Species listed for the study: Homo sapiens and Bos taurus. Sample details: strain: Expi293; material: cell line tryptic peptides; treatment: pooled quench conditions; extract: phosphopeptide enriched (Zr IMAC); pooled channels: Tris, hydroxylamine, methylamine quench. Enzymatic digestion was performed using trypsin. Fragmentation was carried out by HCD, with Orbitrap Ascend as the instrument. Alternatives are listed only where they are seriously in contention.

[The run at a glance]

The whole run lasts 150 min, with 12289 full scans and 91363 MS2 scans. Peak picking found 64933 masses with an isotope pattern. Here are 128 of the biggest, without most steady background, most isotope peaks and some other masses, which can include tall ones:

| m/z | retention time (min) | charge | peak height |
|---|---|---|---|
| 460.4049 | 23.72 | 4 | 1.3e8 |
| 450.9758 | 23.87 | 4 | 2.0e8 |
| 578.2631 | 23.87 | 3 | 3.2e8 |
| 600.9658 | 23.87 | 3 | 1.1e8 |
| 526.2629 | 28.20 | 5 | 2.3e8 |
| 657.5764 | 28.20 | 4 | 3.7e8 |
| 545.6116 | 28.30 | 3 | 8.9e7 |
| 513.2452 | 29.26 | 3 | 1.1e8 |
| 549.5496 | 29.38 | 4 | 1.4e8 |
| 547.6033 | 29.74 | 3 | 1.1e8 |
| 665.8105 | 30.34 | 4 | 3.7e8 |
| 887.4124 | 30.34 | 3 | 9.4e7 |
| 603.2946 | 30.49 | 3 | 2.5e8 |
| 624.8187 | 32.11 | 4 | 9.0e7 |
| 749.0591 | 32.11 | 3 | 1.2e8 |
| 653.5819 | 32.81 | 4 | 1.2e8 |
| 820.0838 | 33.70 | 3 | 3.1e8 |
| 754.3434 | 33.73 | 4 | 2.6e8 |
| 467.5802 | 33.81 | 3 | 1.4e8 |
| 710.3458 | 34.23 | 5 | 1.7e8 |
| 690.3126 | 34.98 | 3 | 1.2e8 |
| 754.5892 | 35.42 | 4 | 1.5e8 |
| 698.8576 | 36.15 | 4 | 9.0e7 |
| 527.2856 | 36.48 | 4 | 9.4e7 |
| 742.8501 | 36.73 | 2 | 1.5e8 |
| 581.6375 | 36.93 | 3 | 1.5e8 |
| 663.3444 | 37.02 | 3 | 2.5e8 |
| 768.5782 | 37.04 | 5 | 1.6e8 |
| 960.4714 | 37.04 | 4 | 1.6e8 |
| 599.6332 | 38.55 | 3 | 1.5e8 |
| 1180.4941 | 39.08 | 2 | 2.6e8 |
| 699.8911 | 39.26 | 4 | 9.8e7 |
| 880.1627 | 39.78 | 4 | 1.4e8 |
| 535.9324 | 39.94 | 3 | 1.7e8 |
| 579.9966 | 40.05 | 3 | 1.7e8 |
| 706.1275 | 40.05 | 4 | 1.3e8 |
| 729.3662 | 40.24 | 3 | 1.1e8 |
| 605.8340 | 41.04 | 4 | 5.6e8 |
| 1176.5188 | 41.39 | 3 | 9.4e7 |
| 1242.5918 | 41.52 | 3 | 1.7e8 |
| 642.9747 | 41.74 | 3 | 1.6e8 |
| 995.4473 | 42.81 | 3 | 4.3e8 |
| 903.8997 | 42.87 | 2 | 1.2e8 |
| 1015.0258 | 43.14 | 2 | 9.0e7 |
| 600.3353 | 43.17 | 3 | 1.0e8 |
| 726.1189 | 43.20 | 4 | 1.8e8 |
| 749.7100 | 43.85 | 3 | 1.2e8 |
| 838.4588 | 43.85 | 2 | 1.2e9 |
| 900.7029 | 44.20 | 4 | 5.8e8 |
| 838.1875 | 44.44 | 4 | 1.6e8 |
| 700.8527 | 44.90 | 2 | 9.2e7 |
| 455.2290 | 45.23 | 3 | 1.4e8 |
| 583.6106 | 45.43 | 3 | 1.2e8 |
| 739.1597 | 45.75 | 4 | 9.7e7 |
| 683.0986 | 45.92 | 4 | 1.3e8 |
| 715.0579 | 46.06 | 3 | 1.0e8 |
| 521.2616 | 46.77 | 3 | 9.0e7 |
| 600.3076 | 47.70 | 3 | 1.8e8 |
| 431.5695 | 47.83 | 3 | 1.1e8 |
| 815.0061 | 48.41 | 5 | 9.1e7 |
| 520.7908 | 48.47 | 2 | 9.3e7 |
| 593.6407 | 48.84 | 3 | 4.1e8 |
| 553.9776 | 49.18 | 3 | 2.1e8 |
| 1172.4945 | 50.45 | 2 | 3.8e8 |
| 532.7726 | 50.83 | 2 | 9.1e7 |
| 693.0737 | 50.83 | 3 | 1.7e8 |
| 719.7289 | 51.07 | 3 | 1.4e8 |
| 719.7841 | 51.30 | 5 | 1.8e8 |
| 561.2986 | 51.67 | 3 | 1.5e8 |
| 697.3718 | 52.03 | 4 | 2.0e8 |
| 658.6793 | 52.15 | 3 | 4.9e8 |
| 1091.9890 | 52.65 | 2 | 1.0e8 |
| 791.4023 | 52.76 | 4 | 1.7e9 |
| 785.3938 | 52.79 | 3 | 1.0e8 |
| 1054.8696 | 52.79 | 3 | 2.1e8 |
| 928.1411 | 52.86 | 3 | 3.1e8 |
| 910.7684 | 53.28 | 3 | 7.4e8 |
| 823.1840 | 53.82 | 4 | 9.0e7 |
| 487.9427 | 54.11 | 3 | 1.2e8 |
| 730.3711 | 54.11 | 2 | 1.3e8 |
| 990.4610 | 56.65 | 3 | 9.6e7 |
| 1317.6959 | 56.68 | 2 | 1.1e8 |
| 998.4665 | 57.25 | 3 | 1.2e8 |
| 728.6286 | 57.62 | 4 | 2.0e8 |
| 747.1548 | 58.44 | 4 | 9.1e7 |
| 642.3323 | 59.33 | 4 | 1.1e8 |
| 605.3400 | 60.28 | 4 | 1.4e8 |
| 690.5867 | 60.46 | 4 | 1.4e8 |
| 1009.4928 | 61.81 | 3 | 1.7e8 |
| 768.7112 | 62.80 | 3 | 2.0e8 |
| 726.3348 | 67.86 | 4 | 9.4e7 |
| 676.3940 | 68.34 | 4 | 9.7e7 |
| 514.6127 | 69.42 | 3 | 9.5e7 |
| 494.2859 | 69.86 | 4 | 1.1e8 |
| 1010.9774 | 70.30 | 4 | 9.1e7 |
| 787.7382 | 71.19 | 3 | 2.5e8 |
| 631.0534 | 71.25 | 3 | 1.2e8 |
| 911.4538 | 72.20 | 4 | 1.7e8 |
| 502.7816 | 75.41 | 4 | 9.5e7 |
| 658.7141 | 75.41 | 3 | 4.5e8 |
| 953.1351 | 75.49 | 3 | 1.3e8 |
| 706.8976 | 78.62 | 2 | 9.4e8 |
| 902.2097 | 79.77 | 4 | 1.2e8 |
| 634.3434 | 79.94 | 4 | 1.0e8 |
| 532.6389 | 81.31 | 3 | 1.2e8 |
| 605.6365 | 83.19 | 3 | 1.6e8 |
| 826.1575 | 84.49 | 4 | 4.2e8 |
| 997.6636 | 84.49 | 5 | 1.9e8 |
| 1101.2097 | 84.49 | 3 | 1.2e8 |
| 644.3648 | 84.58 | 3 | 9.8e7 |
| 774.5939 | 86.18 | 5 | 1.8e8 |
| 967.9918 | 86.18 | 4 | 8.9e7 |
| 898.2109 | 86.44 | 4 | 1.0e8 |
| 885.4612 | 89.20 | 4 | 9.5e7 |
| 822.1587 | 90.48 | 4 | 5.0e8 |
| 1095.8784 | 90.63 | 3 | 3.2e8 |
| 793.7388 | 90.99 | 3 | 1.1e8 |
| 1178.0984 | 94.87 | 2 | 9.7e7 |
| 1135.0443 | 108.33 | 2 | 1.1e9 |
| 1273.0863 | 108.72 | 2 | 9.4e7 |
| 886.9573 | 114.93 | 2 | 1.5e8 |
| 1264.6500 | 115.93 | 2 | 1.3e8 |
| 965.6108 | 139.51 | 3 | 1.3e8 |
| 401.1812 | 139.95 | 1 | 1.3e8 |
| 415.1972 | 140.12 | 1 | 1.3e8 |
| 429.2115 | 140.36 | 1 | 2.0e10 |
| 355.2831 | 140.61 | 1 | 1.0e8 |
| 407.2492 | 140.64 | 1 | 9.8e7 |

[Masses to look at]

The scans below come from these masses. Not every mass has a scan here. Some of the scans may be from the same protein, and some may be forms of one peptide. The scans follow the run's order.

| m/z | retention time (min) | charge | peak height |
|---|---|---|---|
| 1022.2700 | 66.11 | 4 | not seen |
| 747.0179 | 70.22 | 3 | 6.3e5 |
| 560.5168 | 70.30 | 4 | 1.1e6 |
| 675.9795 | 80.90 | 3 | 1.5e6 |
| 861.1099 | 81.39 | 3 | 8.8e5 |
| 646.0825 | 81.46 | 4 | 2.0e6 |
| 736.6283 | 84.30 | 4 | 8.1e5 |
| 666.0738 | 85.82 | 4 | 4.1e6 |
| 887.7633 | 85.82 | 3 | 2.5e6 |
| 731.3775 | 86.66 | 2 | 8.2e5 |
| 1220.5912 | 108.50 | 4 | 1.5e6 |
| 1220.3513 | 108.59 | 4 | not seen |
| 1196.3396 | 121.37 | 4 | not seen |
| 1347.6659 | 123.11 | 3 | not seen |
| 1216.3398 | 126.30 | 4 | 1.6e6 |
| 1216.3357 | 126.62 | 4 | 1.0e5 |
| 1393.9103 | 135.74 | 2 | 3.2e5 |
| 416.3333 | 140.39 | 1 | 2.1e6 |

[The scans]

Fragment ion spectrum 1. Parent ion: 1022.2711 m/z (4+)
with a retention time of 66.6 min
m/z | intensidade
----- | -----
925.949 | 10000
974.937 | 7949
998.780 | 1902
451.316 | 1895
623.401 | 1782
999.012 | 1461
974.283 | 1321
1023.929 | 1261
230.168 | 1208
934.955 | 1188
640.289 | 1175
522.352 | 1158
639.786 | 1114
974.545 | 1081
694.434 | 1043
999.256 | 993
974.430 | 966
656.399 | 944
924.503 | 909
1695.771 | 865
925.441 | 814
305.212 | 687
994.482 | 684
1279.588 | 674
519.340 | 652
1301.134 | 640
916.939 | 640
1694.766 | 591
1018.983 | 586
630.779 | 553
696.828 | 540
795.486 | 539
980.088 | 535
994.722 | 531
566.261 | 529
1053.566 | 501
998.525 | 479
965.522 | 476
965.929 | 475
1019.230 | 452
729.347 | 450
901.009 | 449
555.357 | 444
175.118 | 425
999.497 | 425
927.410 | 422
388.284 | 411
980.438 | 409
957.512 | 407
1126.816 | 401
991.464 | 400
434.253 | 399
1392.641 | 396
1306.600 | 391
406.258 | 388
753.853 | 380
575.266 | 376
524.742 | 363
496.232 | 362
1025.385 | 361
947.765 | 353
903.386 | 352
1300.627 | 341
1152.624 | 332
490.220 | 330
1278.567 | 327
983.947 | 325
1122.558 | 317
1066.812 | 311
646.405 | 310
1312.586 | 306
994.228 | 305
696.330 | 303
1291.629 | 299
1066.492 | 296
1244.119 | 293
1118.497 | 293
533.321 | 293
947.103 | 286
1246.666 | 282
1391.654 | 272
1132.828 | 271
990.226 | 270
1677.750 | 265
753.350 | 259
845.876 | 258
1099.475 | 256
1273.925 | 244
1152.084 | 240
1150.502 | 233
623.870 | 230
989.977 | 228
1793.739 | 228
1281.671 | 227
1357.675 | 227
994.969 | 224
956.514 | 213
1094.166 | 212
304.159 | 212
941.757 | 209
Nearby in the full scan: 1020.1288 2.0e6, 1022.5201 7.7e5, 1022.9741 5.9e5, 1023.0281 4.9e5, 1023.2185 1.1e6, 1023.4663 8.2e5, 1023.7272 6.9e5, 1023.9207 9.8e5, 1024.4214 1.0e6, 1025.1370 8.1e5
Candidate: unassigned

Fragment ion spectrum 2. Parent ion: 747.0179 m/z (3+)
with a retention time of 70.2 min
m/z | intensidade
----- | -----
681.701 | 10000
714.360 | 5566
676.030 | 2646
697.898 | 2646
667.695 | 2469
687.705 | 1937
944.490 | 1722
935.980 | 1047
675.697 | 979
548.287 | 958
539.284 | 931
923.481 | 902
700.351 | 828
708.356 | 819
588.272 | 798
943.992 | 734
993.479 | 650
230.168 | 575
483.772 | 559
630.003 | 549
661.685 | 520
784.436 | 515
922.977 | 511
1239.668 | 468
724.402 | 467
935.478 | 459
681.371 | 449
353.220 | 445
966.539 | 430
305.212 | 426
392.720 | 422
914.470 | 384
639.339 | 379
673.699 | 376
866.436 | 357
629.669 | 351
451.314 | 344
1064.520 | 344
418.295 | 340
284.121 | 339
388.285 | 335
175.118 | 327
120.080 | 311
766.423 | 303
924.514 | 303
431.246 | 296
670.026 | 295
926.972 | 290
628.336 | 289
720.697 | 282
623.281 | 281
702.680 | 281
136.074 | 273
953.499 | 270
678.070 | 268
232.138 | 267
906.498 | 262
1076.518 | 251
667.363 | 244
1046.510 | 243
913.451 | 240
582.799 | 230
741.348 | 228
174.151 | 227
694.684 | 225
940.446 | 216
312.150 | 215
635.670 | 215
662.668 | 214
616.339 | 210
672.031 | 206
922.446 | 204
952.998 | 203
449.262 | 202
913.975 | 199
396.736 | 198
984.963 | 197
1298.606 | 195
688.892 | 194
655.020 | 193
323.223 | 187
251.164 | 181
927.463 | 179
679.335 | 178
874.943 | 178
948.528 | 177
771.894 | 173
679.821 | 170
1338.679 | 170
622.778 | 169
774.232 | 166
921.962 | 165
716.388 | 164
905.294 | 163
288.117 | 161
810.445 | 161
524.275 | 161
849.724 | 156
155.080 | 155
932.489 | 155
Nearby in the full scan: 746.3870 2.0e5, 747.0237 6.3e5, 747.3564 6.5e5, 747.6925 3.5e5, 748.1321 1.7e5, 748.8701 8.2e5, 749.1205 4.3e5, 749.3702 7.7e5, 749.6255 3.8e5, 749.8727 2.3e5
Candidate: (+304.21)-LMRSS(+79.97)TDS(+79.97)LPGELRGR
Posterior probability: 80%
Other candidates: (+304.21)-LMRS(+79.97)STDS(+79.97)LPGELRGR, 15%
The site of the modification is ambiguous.
Protein: Nuclear receptor coactivator 5 (NCOA5, Q2KHX5, Bos taurus)
Interpreted peaks (first sequence):
175.12	y1
232.14	y2
251.16	y4(2+)
284.12	int PGE
305.21	whole tag
353.22	b3(2+)
392.72	y7(2+)
396.74	b4(2+)
418.30	b1
431.25	b5-98(2+)
449.26	y8(2+)
483.77	y9-98(2+)
539.28	b7-98(2+)
588.27	b7(2+)
622.78	b8-98(2+)
714.36	prec-98(3+)
741.35	prec-17(3+)
766.42	y7-18
784.44	y7
966.54	y9-98
1046.51	y9-18
1064.52	y9

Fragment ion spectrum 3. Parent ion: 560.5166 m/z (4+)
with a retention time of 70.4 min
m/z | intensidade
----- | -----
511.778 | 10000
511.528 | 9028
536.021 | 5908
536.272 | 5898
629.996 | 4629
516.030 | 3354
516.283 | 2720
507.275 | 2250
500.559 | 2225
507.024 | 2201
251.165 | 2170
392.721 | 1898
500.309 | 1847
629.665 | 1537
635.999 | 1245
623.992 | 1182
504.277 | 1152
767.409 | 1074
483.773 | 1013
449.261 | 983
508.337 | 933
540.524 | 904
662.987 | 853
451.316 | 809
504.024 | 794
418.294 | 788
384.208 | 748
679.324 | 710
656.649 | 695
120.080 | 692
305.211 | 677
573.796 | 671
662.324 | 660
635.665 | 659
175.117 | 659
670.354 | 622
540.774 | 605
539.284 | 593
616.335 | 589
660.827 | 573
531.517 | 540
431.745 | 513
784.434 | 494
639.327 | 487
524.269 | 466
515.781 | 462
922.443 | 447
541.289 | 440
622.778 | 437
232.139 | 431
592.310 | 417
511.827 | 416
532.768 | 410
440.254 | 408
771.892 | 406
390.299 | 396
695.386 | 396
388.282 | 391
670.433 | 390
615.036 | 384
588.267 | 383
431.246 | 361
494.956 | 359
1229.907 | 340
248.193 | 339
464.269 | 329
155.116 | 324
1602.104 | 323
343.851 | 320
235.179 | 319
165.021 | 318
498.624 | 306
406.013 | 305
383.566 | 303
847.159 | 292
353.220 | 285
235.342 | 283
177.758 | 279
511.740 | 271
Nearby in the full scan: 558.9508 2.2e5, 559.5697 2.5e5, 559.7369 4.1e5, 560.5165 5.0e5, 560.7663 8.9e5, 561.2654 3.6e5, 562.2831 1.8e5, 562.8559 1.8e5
Candidate: (+304.21)-LMRS(+79.97)STDS(+79.97)LPGELRGR
Posterior probability: 45%
Other candidates: (+304.21)-LMRSS(+79.97)TDS(+79.97)LPGELRGR, 35%; (+304.21)-LMRSST(+79.97)DS(+79.97)LPGELRGR, 15%
The site of the modification is ambiguous.
Protein: Nuclear receptor coactivator 5 (NCOA5, Q2KHX5, Bos taurus)
Interpreted peaks (first sequence):
175.12	y1
232.14	y2
251.17	y4(2+)
305.21	whole tag
353.22	b3(2+)
384.21	y7-17(2+)
390.30	a1
392.72	y7(2+)
418.29	b1
431.25	b5-98(2+)
440.25	y8-18(2+)
449.26	y8(2+)
483.77	y9-98(2+)
532.77	y9(2+)
536.02	prec-98(4+)
536.27	prec-98(4+) iso1
539.28	b7-98(2+)
541.29	y10-98(2+)
588.27	b7(2+)
622.78	b8-98(2+)
670.35	y6-17
679.32	b9-98(2+)
767.41	y7-17
784.43	y7

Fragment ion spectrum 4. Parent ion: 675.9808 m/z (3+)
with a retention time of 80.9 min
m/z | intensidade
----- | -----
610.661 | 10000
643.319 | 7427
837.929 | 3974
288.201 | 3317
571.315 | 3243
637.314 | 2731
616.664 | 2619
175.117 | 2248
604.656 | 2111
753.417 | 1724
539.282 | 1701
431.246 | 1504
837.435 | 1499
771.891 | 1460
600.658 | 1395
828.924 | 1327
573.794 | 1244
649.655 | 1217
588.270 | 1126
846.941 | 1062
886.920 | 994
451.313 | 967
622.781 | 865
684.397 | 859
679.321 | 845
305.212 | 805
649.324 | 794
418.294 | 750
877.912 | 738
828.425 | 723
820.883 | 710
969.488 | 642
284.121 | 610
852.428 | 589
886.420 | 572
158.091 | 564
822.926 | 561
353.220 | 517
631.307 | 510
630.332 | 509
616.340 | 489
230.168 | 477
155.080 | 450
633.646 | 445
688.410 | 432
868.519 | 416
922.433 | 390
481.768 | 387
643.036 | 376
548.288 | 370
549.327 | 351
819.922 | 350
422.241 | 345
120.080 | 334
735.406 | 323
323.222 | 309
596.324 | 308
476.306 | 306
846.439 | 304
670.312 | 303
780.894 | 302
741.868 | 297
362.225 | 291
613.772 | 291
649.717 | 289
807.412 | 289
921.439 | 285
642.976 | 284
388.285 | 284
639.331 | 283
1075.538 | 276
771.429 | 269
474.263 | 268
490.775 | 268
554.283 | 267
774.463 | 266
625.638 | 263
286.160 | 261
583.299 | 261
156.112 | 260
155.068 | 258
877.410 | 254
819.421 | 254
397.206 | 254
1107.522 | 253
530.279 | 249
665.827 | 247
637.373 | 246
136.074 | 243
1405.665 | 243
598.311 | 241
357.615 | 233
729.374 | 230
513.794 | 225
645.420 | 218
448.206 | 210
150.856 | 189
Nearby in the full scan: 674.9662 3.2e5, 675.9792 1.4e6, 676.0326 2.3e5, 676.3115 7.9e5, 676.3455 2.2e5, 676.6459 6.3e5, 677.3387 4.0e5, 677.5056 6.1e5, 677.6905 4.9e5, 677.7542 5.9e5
Candidate: (+304.21)-LMRSS(+79.97)TDS(+79.97)LPGELR
Posterior probability: 65%
Other candidates: (+304.21)-LMRS(+79.97)STDS(+79.97)LPGELR, 35%
The site of the modification is ambiguous.
Protein: Nuclear receptor coactivator 5 (NCOA5, Q2KHX5, Bos taurus)
Interpreted peaks (first sequence):
158.09	y1-17
175.12	y1
284.12	int PGE
286.16	y5(2+)
288.20	y2
305.21	whole tag
353.22	b3(2+)
397.21	int LPGE
418.29	b1
431.25	b5-98(2+)
474.26	y4
481.77	b6-98(2+)
539.28	b7-98(2+)
554.28	y5-17
571.32	y5
588.27	b7(2+)
622.78	b8-98(2+)
643.32	prec-98(3+)
679.32	b9-98(2+)
684.40	y6
688.41	b3-17
753.42	y7-98
820.88	b12-98(2+)
969.49	y9-98

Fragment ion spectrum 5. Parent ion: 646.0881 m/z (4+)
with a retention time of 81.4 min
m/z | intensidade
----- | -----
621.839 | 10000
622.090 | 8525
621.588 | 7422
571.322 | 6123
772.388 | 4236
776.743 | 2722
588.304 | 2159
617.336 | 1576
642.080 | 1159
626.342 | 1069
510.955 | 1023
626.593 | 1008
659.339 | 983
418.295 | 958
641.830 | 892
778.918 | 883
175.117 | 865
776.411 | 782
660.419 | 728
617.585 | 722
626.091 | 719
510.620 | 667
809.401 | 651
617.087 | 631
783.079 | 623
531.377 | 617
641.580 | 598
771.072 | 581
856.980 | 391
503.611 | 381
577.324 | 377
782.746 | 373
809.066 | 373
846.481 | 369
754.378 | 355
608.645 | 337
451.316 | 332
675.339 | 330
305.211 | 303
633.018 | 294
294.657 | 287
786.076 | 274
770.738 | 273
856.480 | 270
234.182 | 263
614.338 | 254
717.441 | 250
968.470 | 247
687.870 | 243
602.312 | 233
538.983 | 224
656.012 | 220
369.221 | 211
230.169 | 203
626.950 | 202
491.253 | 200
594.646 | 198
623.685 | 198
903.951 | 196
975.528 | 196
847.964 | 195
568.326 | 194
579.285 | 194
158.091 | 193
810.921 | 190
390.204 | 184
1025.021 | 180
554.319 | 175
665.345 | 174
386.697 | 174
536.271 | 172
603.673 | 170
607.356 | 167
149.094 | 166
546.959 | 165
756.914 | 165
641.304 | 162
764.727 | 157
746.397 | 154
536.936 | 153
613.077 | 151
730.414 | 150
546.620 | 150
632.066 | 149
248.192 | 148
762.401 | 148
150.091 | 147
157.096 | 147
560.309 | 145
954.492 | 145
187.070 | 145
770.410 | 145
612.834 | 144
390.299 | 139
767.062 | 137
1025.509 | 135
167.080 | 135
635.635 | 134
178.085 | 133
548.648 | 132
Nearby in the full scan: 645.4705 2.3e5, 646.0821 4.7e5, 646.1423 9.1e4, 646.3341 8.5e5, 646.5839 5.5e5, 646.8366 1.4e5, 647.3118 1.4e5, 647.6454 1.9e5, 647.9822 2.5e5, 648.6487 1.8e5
Candidate: (+304.21)-LLEGEEERLRLS(+79.97)PSPTSQR
Posterior probability: 99%
Protein: Prelamin-A/C (LMNA, P02545)
Interpreted peaks:
158.09	y1-17
175.12	y1
187.07	int EG
294.66	y5(2+)
305.21	whole tag
386.70	y7(2+)
390.20	y3
390.30	a1
418.30	b1
491.25	y4
510.62	b10(3+)
510.96	b10(3+) iso1
531.38	b2
536.27	y13(3+)
579.29	y14(3+)
588.30	y5
621.59	prec-98(4+)
621.84	prec-98(4+) iso1
622.09	prec-98(4+) iso2
641.30	y16(3+)
641.58	prec-18(4+)
641.83	prec-17(4+)
642.08	prec-17(4+) iso1
660.42	b3
665.35	b14(3+)
675.34	y6
717.44	b4
754.38	y7-18
756.91	b10-17(2+)
772.39	y7
846.48	b5
856.48	b12-98(2+)
856.98	b12-98(2+) iso1
954.49	y9-98
975.53	b6

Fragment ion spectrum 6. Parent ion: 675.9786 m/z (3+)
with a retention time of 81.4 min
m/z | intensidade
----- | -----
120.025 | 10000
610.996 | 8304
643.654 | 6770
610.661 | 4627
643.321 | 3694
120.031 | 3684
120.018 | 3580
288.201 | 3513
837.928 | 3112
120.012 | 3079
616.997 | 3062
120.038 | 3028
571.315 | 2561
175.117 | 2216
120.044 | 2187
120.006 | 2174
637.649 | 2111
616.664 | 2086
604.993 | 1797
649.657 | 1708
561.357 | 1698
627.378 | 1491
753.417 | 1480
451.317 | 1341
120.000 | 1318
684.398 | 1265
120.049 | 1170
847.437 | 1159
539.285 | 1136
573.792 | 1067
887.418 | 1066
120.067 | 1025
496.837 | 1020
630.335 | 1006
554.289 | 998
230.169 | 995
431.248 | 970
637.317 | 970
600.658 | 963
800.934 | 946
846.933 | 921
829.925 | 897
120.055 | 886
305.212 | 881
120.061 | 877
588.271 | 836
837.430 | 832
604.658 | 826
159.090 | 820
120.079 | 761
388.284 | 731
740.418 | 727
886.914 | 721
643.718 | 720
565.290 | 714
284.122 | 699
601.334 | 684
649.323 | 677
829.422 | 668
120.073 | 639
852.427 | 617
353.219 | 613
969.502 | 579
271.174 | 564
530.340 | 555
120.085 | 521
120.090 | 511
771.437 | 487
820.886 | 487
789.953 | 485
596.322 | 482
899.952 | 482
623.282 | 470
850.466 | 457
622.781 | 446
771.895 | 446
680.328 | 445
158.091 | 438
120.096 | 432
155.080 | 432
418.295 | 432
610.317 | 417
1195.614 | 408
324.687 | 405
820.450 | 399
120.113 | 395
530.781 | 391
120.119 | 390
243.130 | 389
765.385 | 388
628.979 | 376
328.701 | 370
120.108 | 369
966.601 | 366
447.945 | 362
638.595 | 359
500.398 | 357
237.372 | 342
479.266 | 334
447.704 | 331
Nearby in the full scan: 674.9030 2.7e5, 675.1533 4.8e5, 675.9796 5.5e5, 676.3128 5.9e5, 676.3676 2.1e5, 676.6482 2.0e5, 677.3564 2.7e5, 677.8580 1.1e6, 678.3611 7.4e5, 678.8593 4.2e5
Candidate: (+304.21)-LMRSS(+79.97)TDS(+79.97)LPGELR
Posterior probability: 60%
Other candidates: (+304.21)-LMRS(+79.97)STDS(+79.97)LPGELR, 35%
The site of the modification is ambiguous.
Protein: Nuclear receptor coactivator 5 (NCOA5, Q2KHX5, Bos taurus)
Interpreted peaks (first sequence):
158.09	y1-17
175.12	y1
271.17	y2-17
288.20	y2
305.21	whole tag
353.22	b3(2+)
418.30	b1
431.25	b5-98(2+)
539.29	b7-98(2+)
554.29	y5-17
571.32	y5
588.27	b7(2+)
622.78	b8-98(2+)
623.28	b8-98(2+) iso1
643.32	prec-98(3+)
643.65	prec-98(3+) iso1
684.40	y6
753.42	y7-98
820.89	b12-98(2+)

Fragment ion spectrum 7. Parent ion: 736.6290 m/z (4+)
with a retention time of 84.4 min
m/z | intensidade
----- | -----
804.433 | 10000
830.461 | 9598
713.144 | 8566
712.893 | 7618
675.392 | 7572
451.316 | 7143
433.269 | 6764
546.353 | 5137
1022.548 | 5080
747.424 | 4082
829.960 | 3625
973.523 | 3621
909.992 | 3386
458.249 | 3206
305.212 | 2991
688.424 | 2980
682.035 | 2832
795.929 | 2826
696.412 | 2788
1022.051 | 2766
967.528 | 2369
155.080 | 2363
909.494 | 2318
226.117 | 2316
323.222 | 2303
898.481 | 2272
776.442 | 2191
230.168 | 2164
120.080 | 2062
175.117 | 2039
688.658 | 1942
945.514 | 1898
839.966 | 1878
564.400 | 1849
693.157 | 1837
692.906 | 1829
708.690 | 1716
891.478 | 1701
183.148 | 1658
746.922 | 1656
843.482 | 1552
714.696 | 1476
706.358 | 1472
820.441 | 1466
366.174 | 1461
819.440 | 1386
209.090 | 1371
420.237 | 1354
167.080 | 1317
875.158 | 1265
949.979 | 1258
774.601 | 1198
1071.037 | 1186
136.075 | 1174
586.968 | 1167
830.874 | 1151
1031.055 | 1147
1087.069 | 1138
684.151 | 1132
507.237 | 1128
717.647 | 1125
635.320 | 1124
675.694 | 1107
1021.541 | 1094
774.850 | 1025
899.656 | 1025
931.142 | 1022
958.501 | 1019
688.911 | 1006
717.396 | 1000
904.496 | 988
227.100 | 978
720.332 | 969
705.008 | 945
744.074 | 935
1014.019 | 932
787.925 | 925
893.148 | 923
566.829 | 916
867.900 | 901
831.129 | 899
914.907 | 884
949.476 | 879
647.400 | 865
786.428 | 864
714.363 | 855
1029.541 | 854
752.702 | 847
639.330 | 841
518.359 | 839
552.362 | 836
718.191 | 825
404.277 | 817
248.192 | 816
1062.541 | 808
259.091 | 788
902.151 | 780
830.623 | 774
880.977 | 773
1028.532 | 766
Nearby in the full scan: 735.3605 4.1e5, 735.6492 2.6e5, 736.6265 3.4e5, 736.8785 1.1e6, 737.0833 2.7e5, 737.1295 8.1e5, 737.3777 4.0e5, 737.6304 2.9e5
Candidate: (+304.21)-QLEEPGAGTPS(+79.97)PVRLHALAGFQQR
Posterior probability: 90%
Other candidates: (+304.21)-QLEEPGAGT(+79.97)PSPVRLHALAGFQQR, 5%
The site of the modification is ambiguous.
Protein: 28S rRNA (cytosine-C(5))-methyltransferase (NSUN5, Q96P11) (or a close relative)
Interpreted peaks (first sequence):
120.08	imm(F)
175.12	y1
226.12	int PGA
305.21	whole tag
433.27	b1
518.36	a2
546.35	b2
635.32	y5
647.40	a3
675.39	b3
706.36	y6
746.92	y13(2+)
776.44	a4
786.43	b4-18
804.43	b4
819.44	y7
820.44	y7 iso1
829.96	y15-98(2+)
909.99	b15-98(2+)
949.98	b15-18(2+)
958.50	b6
1021.54	y20-98(2+)
1029.54	b7

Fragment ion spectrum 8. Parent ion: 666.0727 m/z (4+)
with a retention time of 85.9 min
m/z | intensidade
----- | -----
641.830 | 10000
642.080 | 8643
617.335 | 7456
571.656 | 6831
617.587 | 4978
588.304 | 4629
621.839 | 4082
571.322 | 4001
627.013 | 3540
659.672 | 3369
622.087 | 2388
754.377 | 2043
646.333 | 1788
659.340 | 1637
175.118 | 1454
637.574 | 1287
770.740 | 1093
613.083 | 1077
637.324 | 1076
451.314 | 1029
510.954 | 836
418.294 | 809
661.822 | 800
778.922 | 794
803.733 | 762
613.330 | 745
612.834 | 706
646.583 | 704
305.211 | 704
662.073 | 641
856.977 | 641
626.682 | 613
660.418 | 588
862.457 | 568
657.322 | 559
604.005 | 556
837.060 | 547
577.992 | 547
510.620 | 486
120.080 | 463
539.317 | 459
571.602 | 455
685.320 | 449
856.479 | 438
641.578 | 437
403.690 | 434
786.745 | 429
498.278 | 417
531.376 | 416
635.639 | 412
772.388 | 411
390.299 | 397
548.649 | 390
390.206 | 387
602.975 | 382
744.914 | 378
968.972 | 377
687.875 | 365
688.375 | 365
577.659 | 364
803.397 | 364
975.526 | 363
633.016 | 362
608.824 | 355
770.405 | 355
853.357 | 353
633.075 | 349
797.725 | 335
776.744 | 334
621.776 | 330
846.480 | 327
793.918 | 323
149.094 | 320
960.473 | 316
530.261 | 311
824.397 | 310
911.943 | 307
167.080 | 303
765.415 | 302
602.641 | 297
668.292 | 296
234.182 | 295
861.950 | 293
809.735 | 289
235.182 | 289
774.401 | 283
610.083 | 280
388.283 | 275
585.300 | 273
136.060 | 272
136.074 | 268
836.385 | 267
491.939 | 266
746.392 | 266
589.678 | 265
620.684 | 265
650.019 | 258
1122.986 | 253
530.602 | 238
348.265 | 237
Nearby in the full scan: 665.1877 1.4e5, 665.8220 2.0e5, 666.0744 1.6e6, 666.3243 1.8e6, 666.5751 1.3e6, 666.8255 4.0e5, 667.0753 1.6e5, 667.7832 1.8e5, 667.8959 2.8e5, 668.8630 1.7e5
Compared with scan 5, the neutral mass is about 79.94 Da heavier. The peaks in common include scan 5's b2, b3, b5, b6, b10(3+), y1, y3 and y5.
Candidate: (+304.21)-LLEGEEERLRLS(+79.97)PS(+79.97)PTSQR
Posterior probability: 99%
Protein: Prelamin-A/C (LMNA, P02545)
Interpreted peaks:
175.12	y1
305.21	whole tag
390.21	y3
390.30	a1
418.29	b1
510.62	b10(3+)
510.95	b10(3+) iso1
531.38	b2
588.30	y5
641.58	prec-98(4+)
657.32	y6-98
660.42	b3
661.82	prec-17(4+)
662.07	prec-17(4+) iso1
754.38	y7-98
846.48	b5
856.48	b12-98(2+)
856.98	b12-98(2+) iso1
975.53	b6

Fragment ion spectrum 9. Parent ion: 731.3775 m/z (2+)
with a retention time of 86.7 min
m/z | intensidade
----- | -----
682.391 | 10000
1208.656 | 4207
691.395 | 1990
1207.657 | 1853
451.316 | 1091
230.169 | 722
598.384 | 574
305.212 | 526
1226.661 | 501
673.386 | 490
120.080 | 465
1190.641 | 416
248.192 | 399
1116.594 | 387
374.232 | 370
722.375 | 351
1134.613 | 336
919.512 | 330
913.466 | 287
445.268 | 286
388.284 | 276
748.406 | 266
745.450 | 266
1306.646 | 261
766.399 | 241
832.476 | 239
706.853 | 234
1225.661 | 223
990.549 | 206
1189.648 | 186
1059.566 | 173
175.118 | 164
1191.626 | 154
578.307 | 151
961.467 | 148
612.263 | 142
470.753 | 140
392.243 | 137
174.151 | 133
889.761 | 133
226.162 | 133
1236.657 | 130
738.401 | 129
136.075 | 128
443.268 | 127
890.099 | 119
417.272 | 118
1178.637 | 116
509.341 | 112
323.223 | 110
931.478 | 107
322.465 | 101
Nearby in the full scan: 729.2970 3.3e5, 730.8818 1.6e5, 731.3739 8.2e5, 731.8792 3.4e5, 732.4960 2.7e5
Candidate: (+304.21)-S(+79.97)ASSFFK(+304.21)
Posterior probability: 99%
Protein: 40S small subunit processome assembly factor 1 (FSAF1, Q8NDD1)
Interpreted peaks:
120.08	imm(F)
305.21	whole tag
445.27	b2-98
451.32	y1
598.38	y2
612.26	b3-18
682.39	prec-98(2+)
722.38	prec-18(2+)
745.45	y3
766.40	b5-98
832.48	y4
913.47	b6-98
919.51	y5
990.55	y6

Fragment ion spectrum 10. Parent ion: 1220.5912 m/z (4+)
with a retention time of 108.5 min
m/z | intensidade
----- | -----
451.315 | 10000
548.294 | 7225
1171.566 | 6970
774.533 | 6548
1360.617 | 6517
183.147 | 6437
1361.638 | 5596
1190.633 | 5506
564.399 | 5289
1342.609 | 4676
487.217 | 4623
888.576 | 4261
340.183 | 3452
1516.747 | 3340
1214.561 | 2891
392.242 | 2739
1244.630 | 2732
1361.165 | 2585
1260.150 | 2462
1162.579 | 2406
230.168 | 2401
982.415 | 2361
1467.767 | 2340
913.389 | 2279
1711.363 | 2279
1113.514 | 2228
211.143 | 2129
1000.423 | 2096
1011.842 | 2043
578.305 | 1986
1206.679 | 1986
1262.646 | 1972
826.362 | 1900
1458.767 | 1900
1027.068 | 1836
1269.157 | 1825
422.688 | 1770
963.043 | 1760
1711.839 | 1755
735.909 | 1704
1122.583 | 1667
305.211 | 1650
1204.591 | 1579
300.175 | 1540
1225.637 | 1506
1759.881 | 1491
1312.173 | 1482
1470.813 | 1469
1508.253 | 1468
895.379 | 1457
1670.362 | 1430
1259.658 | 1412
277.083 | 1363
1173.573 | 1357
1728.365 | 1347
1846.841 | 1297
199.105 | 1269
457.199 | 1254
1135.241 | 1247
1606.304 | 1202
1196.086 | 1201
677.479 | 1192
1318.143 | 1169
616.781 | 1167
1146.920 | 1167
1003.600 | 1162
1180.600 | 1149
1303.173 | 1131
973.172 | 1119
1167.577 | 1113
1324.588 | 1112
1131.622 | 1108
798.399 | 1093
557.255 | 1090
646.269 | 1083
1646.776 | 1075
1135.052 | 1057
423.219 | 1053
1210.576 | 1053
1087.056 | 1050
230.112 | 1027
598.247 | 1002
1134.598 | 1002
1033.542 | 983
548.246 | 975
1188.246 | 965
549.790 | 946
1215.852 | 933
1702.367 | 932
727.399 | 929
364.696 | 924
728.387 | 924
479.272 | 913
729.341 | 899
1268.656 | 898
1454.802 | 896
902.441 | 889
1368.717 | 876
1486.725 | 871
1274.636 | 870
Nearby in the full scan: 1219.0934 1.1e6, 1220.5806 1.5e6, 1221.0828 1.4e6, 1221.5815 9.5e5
Candidate: (+304.21)-SSS(+79.97)PTSSLTQPIEM(+15.99)PTLSSS(+79.97)PTEERPTVGPGQQDNPLLK(+304.21) picked at isotope +1
Posterior probability: 75%
Other candidates: (+304.21)-SSS(+79.97)PTSSLTQPIEM(+15.99)PTLSS(+79.97)SPTEERPTVGPGQQDNPLLK(+304.21) picked at isotope +1, 15%
The site of the modification is ambiguous.
Protein: Lysine-specific demethylase 3B (KDM3B, Q7LBC6)
Interpreted peaks (first sequence):
183.15	int PI-28
199.11	int PT
211.14	int PI
230.11	int TQ
277.08	int EM(+15.99)
305.21	whole tag
340.18	int PIE
392.24	b1
451.32	y1
479.27	b2
487.22	int PIEM(+15.99)
548.29	b3-98
564.40	y2
646.27	b3
677.48	y3
727.40	y11-17(2+)
735.91	y11(2+)
774.53	y4
826.36	b5-18
888.58	y5
913.39	b6-18
1000.42	b7-18
1003.60	y6
1027.07	y16(2+)
1033.54	b8-98
1113.51	b8-18
1134.60	b9-98
1173.57	y29(3+)
1190.63	y19(2+)
1214.56	b9-18
1262.65	b10-98
1268.66	y21-98(2+)
1269.16	y21-98(2+) iso1
1312.17	y22-98(2+)
1342.61	b10-18
1360.62	b10
1361.17	y22(2+)
1368.72	y23-98(2+)
1467.77	y25-98(2+)
1470.81	y11
1508.25	y25-17(2+)
1516.75	y25(2+)
1846.84	b14

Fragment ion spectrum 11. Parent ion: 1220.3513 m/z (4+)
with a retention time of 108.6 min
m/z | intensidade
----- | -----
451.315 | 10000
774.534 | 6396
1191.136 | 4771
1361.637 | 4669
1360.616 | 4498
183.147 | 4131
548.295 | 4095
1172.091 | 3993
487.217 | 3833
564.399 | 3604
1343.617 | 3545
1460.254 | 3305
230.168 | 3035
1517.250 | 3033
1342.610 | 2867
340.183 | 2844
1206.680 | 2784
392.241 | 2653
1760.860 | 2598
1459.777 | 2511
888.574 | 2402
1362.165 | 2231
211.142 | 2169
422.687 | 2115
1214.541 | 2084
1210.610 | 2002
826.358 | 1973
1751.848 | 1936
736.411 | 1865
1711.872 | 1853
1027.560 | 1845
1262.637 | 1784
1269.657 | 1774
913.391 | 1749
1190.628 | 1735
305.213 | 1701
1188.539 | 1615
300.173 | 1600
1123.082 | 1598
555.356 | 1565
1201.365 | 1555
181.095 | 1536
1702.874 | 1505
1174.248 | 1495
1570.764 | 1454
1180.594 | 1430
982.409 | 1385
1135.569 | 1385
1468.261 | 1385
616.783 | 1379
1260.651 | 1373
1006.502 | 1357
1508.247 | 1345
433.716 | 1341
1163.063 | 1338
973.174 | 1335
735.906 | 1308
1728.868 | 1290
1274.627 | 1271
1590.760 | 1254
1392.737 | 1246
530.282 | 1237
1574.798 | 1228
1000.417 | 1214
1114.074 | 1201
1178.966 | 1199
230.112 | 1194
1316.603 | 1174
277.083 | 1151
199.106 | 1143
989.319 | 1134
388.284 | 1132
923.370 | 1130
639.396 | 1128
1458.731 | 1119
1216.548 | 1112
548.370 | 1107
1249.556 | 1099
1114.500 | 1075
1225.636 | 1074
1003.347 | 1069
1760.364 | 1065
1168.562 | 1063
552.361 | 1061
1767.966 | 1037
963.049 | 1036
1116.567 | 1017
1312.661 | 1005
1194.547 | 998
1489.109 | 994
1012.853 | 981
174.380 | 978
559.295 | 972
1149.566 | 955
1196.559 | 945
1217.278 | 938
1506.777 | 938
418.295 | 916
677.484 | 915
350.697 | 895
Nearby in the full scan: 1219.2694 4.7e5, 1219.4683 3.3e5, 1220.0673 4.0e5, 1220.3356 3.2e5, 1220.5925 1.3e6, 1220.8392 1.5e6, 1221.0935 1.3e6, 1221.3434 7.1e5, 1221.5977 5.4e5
Candidate: (+304.21)-SSS(+79.97)PTSSLTQPIEM(+15.99)PTLSSS(+79.97)PTEERPTVGPGQQDNPLLK(+304.21)
Posterior probability: 35%
Other candidates: (+304.21)-SSS(+79.97)PTSSLTQPIEM(+15.99)PTLS(+79.97)SSPTEERPTVGPGQQDNPLLK(+304.21), 10%; (+304.21)-SSS(+79.97)PTSSLTQPIEM(+15.99)PTLSS(+79.97)SPTEERPTVGPGQQDNPLLK(+304.21), 10%; (+304.21)-SS(+79.97)SPTSSLTQPIEM(+15.99)PTLSSS(+79.97)PTEERPTVGPGQQDNPLLK(+304.21), 10%
The site of the modification is ambiguous.
Protein: Lysine-specific demethylase 3B (KDM3B, Q7LBC6), if the peptide is right
Interpreted peaks (first sequence):
305.21	whole tag
340.18	int PIE
392.24	b1
451.32	y1
487.22	int PIEM(+15.99)
548.30	b3-98
564.40	y2
677.48	y3
735.91	y11(2+)
736.41	y11(2+) iso1
774.53	y4
826.36	b5-18
888.57	y5
913.39	b6-18
1000.42	b7-18
1190.63	y19(2+)
1191.14	y19(2+) iso1
1214.54	b9-18
1262.64	b10-98
1342.61	b10-18
1343.62	b10-18 iso1
1360.62	b10
1508.25	y25-17(2+)
1570.76	b12
1767.97	y14

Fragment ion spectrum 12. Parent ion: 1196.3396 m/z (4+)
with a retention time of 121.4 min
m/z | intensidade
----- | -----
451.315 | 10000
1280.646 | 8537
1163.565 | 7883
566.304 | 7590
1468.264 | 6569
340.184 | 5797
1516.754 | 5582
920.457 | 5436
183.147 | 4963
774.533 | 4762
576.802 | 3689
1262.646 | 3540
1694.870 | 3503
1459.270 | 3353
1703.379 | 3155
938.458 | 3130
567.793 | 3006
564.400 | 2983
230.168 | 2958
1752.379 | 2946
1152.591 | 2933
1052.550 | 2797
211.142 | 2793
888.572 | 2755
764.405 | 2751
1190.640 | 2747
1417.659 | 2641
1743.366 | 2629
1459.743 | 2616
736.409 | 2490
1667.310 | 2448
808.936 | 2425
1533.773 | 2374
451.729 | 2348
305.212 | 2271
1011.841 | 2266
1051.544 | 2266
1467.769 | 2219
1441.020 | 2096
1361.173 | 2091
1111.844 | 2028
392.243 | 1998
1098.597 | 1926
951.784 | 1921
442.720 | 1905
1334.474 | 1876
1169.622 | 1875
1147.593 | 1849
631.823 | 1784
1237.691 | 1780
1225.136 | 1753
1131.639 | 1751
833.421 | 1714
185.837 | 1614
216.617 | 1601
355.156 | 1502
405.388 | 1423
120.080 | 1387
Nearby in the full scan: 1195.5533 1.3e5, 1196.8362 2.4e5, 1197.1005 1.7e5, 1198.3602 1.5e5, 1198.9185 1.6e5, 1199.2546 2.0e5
Candidate: (+304.21)-SSSPTSSLTQPIEMPTLSSS(+79.97)PTEERPTVGPGQQDNPLLK(+304.21)
Posterior probability: 65%
Other candidates: (+304.21)-SSSPTSSLTQPIEMPTLS(+79.97)SSPTEERPTVGPGQQDNPLLK(+304.21), 5%; (+304.21)-SSSPTSSLTQPIEMPTLSS(+79.97)SPTEERPTVGPGQQDNPLLK(+304.21), 5%
The site of the modification is ambiguous.
Protein: Lysine-specific demethylase 3B (KDM3B, Q7LBC6), if the peptide is right
Interpreted peaks (first sequence):
183.15	int PI-28
211.14	int PI
305.21	whole tag
340.18	int PIE
392.24	b1
451.32	y1
564.40	y2
566.30	b3
736.41	a5
764.41	b5
774.53	y4
833.42	b6-18
888.57	y5
920.46	b7-18
938.46	b7
1051.54	b8
1052.55	b8 iso1
1131.64	y7
1152.59	b9
1190.64	y19(2+)
1225.14	y20-98(2+)
1262.65	b10-18
1280.65	b10
1361.17	y22(2+)
1459.74	y24-17(2+)
1467.77	y25-98(2+)
1468.26	y24(2+)
1516.75	y25(2+)
1703.38	y28(2+)
1743.37	y29-17(2+)

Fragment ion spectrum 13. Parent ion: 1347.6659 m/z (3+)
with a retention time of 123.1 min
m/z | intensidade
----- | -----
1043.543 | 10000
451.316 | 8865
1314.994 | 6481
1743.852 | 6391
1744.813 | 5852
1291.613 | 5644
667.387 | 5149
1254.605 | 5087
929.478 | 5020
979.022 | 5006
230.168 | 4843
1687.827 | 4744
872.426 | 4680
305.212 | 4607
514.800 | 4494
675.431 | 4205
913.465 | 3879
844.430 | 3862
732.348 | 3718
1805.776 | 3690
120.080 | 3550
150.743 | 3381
Candidate: unidentified

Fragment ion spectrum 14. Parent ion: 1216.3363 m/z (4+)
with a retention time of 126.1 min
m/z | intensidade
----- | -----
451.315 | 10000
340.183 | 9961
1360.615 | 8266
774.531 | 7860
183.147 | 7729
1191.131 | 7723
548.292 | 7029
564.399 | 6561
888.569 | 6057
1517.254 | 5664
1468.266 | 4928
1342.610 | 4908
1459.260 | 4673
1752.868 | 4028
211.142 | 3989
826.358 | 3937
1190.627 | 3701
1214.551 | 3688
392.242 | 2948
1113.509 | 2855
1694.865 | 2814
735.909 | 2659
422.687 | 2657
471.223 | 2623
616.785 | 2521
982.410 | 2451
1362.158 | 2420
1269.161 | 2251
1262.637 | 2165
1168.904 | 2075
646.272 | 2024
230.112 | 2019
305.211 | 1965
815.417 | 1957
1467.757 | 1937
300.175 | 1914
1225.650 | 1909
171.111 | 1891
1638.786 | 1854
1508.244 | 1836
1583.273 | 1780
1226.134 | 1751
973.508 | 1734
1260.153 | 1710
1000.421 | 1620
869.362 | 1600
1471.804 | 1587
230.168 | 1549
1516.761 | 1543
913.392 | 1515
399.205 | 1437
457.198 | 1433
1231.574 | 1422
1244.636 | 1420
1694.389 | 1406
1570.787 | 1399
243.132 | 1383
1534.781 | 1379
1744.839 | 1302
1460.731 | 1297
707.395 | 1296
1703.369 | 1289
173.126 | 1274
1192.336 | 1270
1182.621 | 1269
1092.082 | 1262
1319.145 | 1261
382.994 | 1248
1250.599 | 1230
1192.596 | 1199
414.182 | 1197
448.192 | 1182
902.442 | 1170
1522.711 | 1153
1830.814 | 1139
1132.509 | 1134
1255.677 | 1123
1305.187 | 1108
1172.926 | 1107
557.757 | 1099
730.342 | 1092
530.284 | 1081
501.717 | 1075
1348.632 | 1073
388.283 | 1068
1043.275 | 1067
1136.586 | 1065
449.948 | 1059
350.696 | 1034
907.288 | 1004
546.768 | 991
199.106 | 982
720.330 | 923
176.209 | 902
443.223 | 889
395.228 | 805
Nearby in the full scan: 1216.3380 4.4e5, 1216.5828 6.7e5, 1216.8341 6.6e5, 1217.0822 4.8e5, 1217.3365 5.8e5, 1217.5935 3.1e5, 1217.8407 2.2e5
Candidate: (+304.21)-SSS(+79.97)PTS(+79.97)SLTQPIEMPTLSSSPTEERPTVGPGQQDNPLLK(+304.21)
Posterior probability: 30%
Other candidates: (+304.21)-SSS(+79.97)PT(+79.97)SSLTQPIEMPTLSSSPTEERPTVGPGQQDNPLLK(+304.21), 15%; (+304.21)-SS(+79.97)SPTS(+79.97)SLTQPIEMPTLSSSPTEERPTVGPGQQDNPLLK(+304.21), 15%; (+304.21)-SSS(+79.97)PTSSLTQPIEMPTLSSS(+79.97)PTEERPTVGPGQQDNPLLK(+304.21), 5%
The site of the modification is ambiguous.
Protein: Lysine-specific demethylase 3B (KDM3B, Q7LBC6), if the peptide is right
Interpreted peaks (first sequence):
305.21	whole tag
340.18	int PIE
392.24	b1
451.32	y1
471.22	int PIEM
548.29	b3-98
564.40	y2
646.27	b3
707.40	y10(2+)
735.91	y11(2+)
774.53	y4
826.36	b5-18
888.57	y5
913.39	b6-98
1000.42	b7-98
1113.51	b8-98
1190.63	y19(2+)
1191.13	y19(2+) iso1
1214.55	b9-98
1225.65	y20-17(2+)
1269.16	y21-17(2+)
1342.61	b10-98
1467.76	y25-18(2+)
1468.27	y25-17(2+)
1703.37	y29-17(2+)

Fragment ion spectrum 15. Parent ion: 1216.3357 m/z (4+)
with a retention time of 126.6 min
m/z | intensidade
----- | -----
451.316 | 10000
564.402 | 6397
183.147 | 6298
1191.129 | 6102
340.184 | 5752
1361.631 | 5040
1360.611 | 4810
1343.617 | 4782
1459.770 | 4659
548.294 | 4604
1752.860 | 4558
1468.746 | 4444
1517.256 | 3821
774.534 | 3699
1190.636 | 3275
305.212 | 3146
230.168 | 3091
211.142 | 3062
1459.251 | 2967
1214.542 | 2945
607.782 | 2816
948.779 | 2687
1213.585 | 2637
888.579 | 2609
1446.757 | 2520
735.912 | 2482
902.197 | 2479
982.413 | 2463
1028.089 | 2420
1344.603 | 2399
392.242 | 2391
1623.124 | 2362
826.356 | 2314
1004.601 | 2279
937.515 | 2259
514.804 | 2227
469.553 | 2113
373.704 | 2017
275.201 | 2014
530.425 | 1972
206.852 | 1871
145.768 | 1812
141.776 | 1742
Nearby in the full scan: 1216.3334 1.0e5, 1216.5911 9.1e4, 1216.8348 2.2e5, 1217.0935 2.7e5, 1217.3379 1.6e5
Candidate: (+304.21)-SSS(+79.97)PTSS(+79.97)LTQPIEMPTLSSSPTEERPTVGPGQQDNPLLK(+304.21)
Posterior probability: 20%
Other candidates: (+304.21)-SSS(+79.97)PTS(+79.97)SLTQPIEMPTLSSSPTEERPTVGPGQQDNPLLK(+304.21), 15%
The site of the modification is ambiguous.
Protein: Lysine-specific demethylase 3B (KDM3B, Q7LBC6), if the peptide is right
Interpreted peaks (first sequence):
305.21	whole tag
340.18	int PIE
392.24	b1
451.32	y1
548.29	b3-98
564.40	y2
735.91	y11(2+)
774.53	y4
826.36	b5-18
888.58	y5
1190.64	y19(2+)
1191.13	y19(2+) iso1
1214.54	b9-98

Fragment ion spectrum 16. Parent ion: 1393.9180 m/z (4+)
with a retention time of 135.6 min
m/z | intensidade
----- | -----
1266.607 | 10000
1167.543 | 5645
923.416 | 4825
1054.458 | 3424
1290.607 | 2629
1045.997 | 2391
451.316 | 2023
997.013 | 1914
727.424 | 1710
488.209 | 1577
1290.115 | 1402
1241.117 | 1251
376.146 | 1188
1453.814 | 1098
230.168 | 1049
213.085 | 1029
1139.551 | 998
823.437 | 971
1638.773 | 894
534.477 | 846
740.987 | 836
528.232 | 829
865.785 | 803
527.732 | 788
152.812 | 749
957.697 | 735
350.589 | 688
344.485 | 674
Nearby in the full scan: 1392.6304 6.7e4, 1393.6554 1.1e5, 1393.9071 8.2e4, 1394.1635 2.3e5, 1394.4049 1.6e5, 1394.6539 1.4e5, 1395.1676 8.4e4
Candidate: (+304.21)-SESGEEMLVPFQDTPVEVEQNTELPDYLPEDES(+79.97)PTK(+304.21)EQDK(+304.21) picked at isotope +1
Posterior probability: 75%
Other candidates: (+304.21)-SESGEEMLVPFQDTPVEVEQN(+0.98)TELPDYLPEDES(+79.97)PTK(+304.21)EQDK(+304.21), 10%
Either deamidation, or the instrument picked a heavier isotope.
Protein: Armadillo repeat-containing protein 1 (ARMC1, Q9NVT9)
Interpreted peaks (first sequence):
213.09	int PD
376.15	int PDY
451.32	y1
488.21	int PFQD
727.42	y7(2+)
823.44	y4
923.42	b6
997.01	y12-98(2+)
1046.00	y12(2+)
1054.46	b7
1139.55	a8
1167.54	b8
1241.12	y16-98(2+)
1266.61	b9
1290.12	y16(2+)
1290.61	y16(2+) iso1
1453.81	y7
1638.77	b12

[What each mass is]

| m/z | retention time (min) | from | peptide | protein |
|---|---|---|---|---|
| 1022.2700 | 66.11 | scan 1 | unknown | - |
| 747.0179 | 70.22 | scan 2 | (+304.21)-LMRSS(+79.97)TDS(+79.97)LPGELRGR (site uncertain) | NCOA5 |
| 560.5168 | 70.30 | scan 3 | (+304.21)-LMRS(+79.97)STDS(+79.97)LPGELRGR (site uncertain) | NCOA5 |
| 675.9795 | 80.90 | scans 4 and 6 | (+304.21)-LMRSS(+79.97)TDS(+79.97)LPGELR (site uncertain) | NCOA5 |
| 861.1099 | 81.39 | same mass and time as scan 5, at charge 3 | (+304.21)-LLEGEEERLRLS(+79.97)PSPTSQR | LMNA |
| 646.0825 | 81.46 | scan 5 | (+304.21)-LLEGEEERLRLS(+79.97)PSPTSQR | LMNA |
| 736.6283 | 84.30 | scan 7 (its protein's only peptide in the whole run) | (+304.21)-QLEEPGAGTPS(+79.97)PVRLHALAGFQQR (site uncertain) | NSUN5 (or a close relative) (rests on one peptide) |
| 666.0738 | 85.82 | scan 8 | (+304.21)-LLEGEEERLRLS(+79.97)PS(+79.97)PTSQR | LMNA |
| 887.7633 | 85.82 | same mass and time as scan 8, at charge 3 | (+304.21)-LLEGEEERLRLS(+79.97)PS(+79.97)PTSQR | LMNA |
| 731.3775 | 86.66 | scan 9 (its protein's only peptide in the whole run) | (+304.21)-S(+79.97)ASSFFK(+304.21) | FSAF1 (rests on one peptide) |
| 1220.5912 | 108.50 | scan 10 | (+304.21)-SSS(+79.97)PTSSLTQPIEM(+15.99)PTLSSS(+79.97)PTEERPTVGPGQQDNPLLK(+304.21) picked at isotope +1 (site uncertain) | KDM3B |
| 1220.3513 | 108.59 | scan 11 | (+304.21)-SSS(+79.97)PTSSLTQPIEM(+15.99)PTLSSS(+79.97)PTEERPTVGPGQQDNPLLK(+304.21) (only a guess) | KDM3B, if the peptide is right |
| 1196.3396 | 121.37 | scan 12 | (+304.21)-SSSPTSSLTQPIEMPTLSSS(+79.97)PTEERPTVGPGQQDNPLLK(+304.21) (uncertain) | KDM3B, if the peptide is right |
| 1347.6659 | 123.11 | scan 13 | unknown | - |
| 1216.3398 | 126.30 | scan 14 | (+304.21)-SSS(+79.97)PTS(+79.97)SLTQPIEMPTLSSSPTEERPTVGPGQQDNPLLK(+304.21) (only a guess) | KDM3B, if the peptide is right |
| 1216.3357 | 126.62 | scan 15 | (+304.21)-SSS(+79.97)PTSS(+79.97)LTQPIEMPTLSSSPTEERPTVGPGQQDNPLLK(+304.21) (only a guess) | KDM3B, if the peptide is right |
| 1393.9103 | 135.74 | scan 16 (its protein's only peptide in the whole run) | (+304.21)-SESGEEMLVPFQDTPVEVEQNTELPDYLPEDES(+79.97)PTK(+304.21)EQDK(+304.21) picked at isotope +1 (uncertain) | ARMC1 (rests on one peptide) |
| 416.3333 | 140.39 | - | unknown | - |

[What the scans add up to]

- Scans 2, 3, 4 and 6: 2 peptides of Nuclear receptor coactivator 5 (NCOA5, Q2KHX5, Bos taurus). These scans cover residues 374-389 of its 406 residues.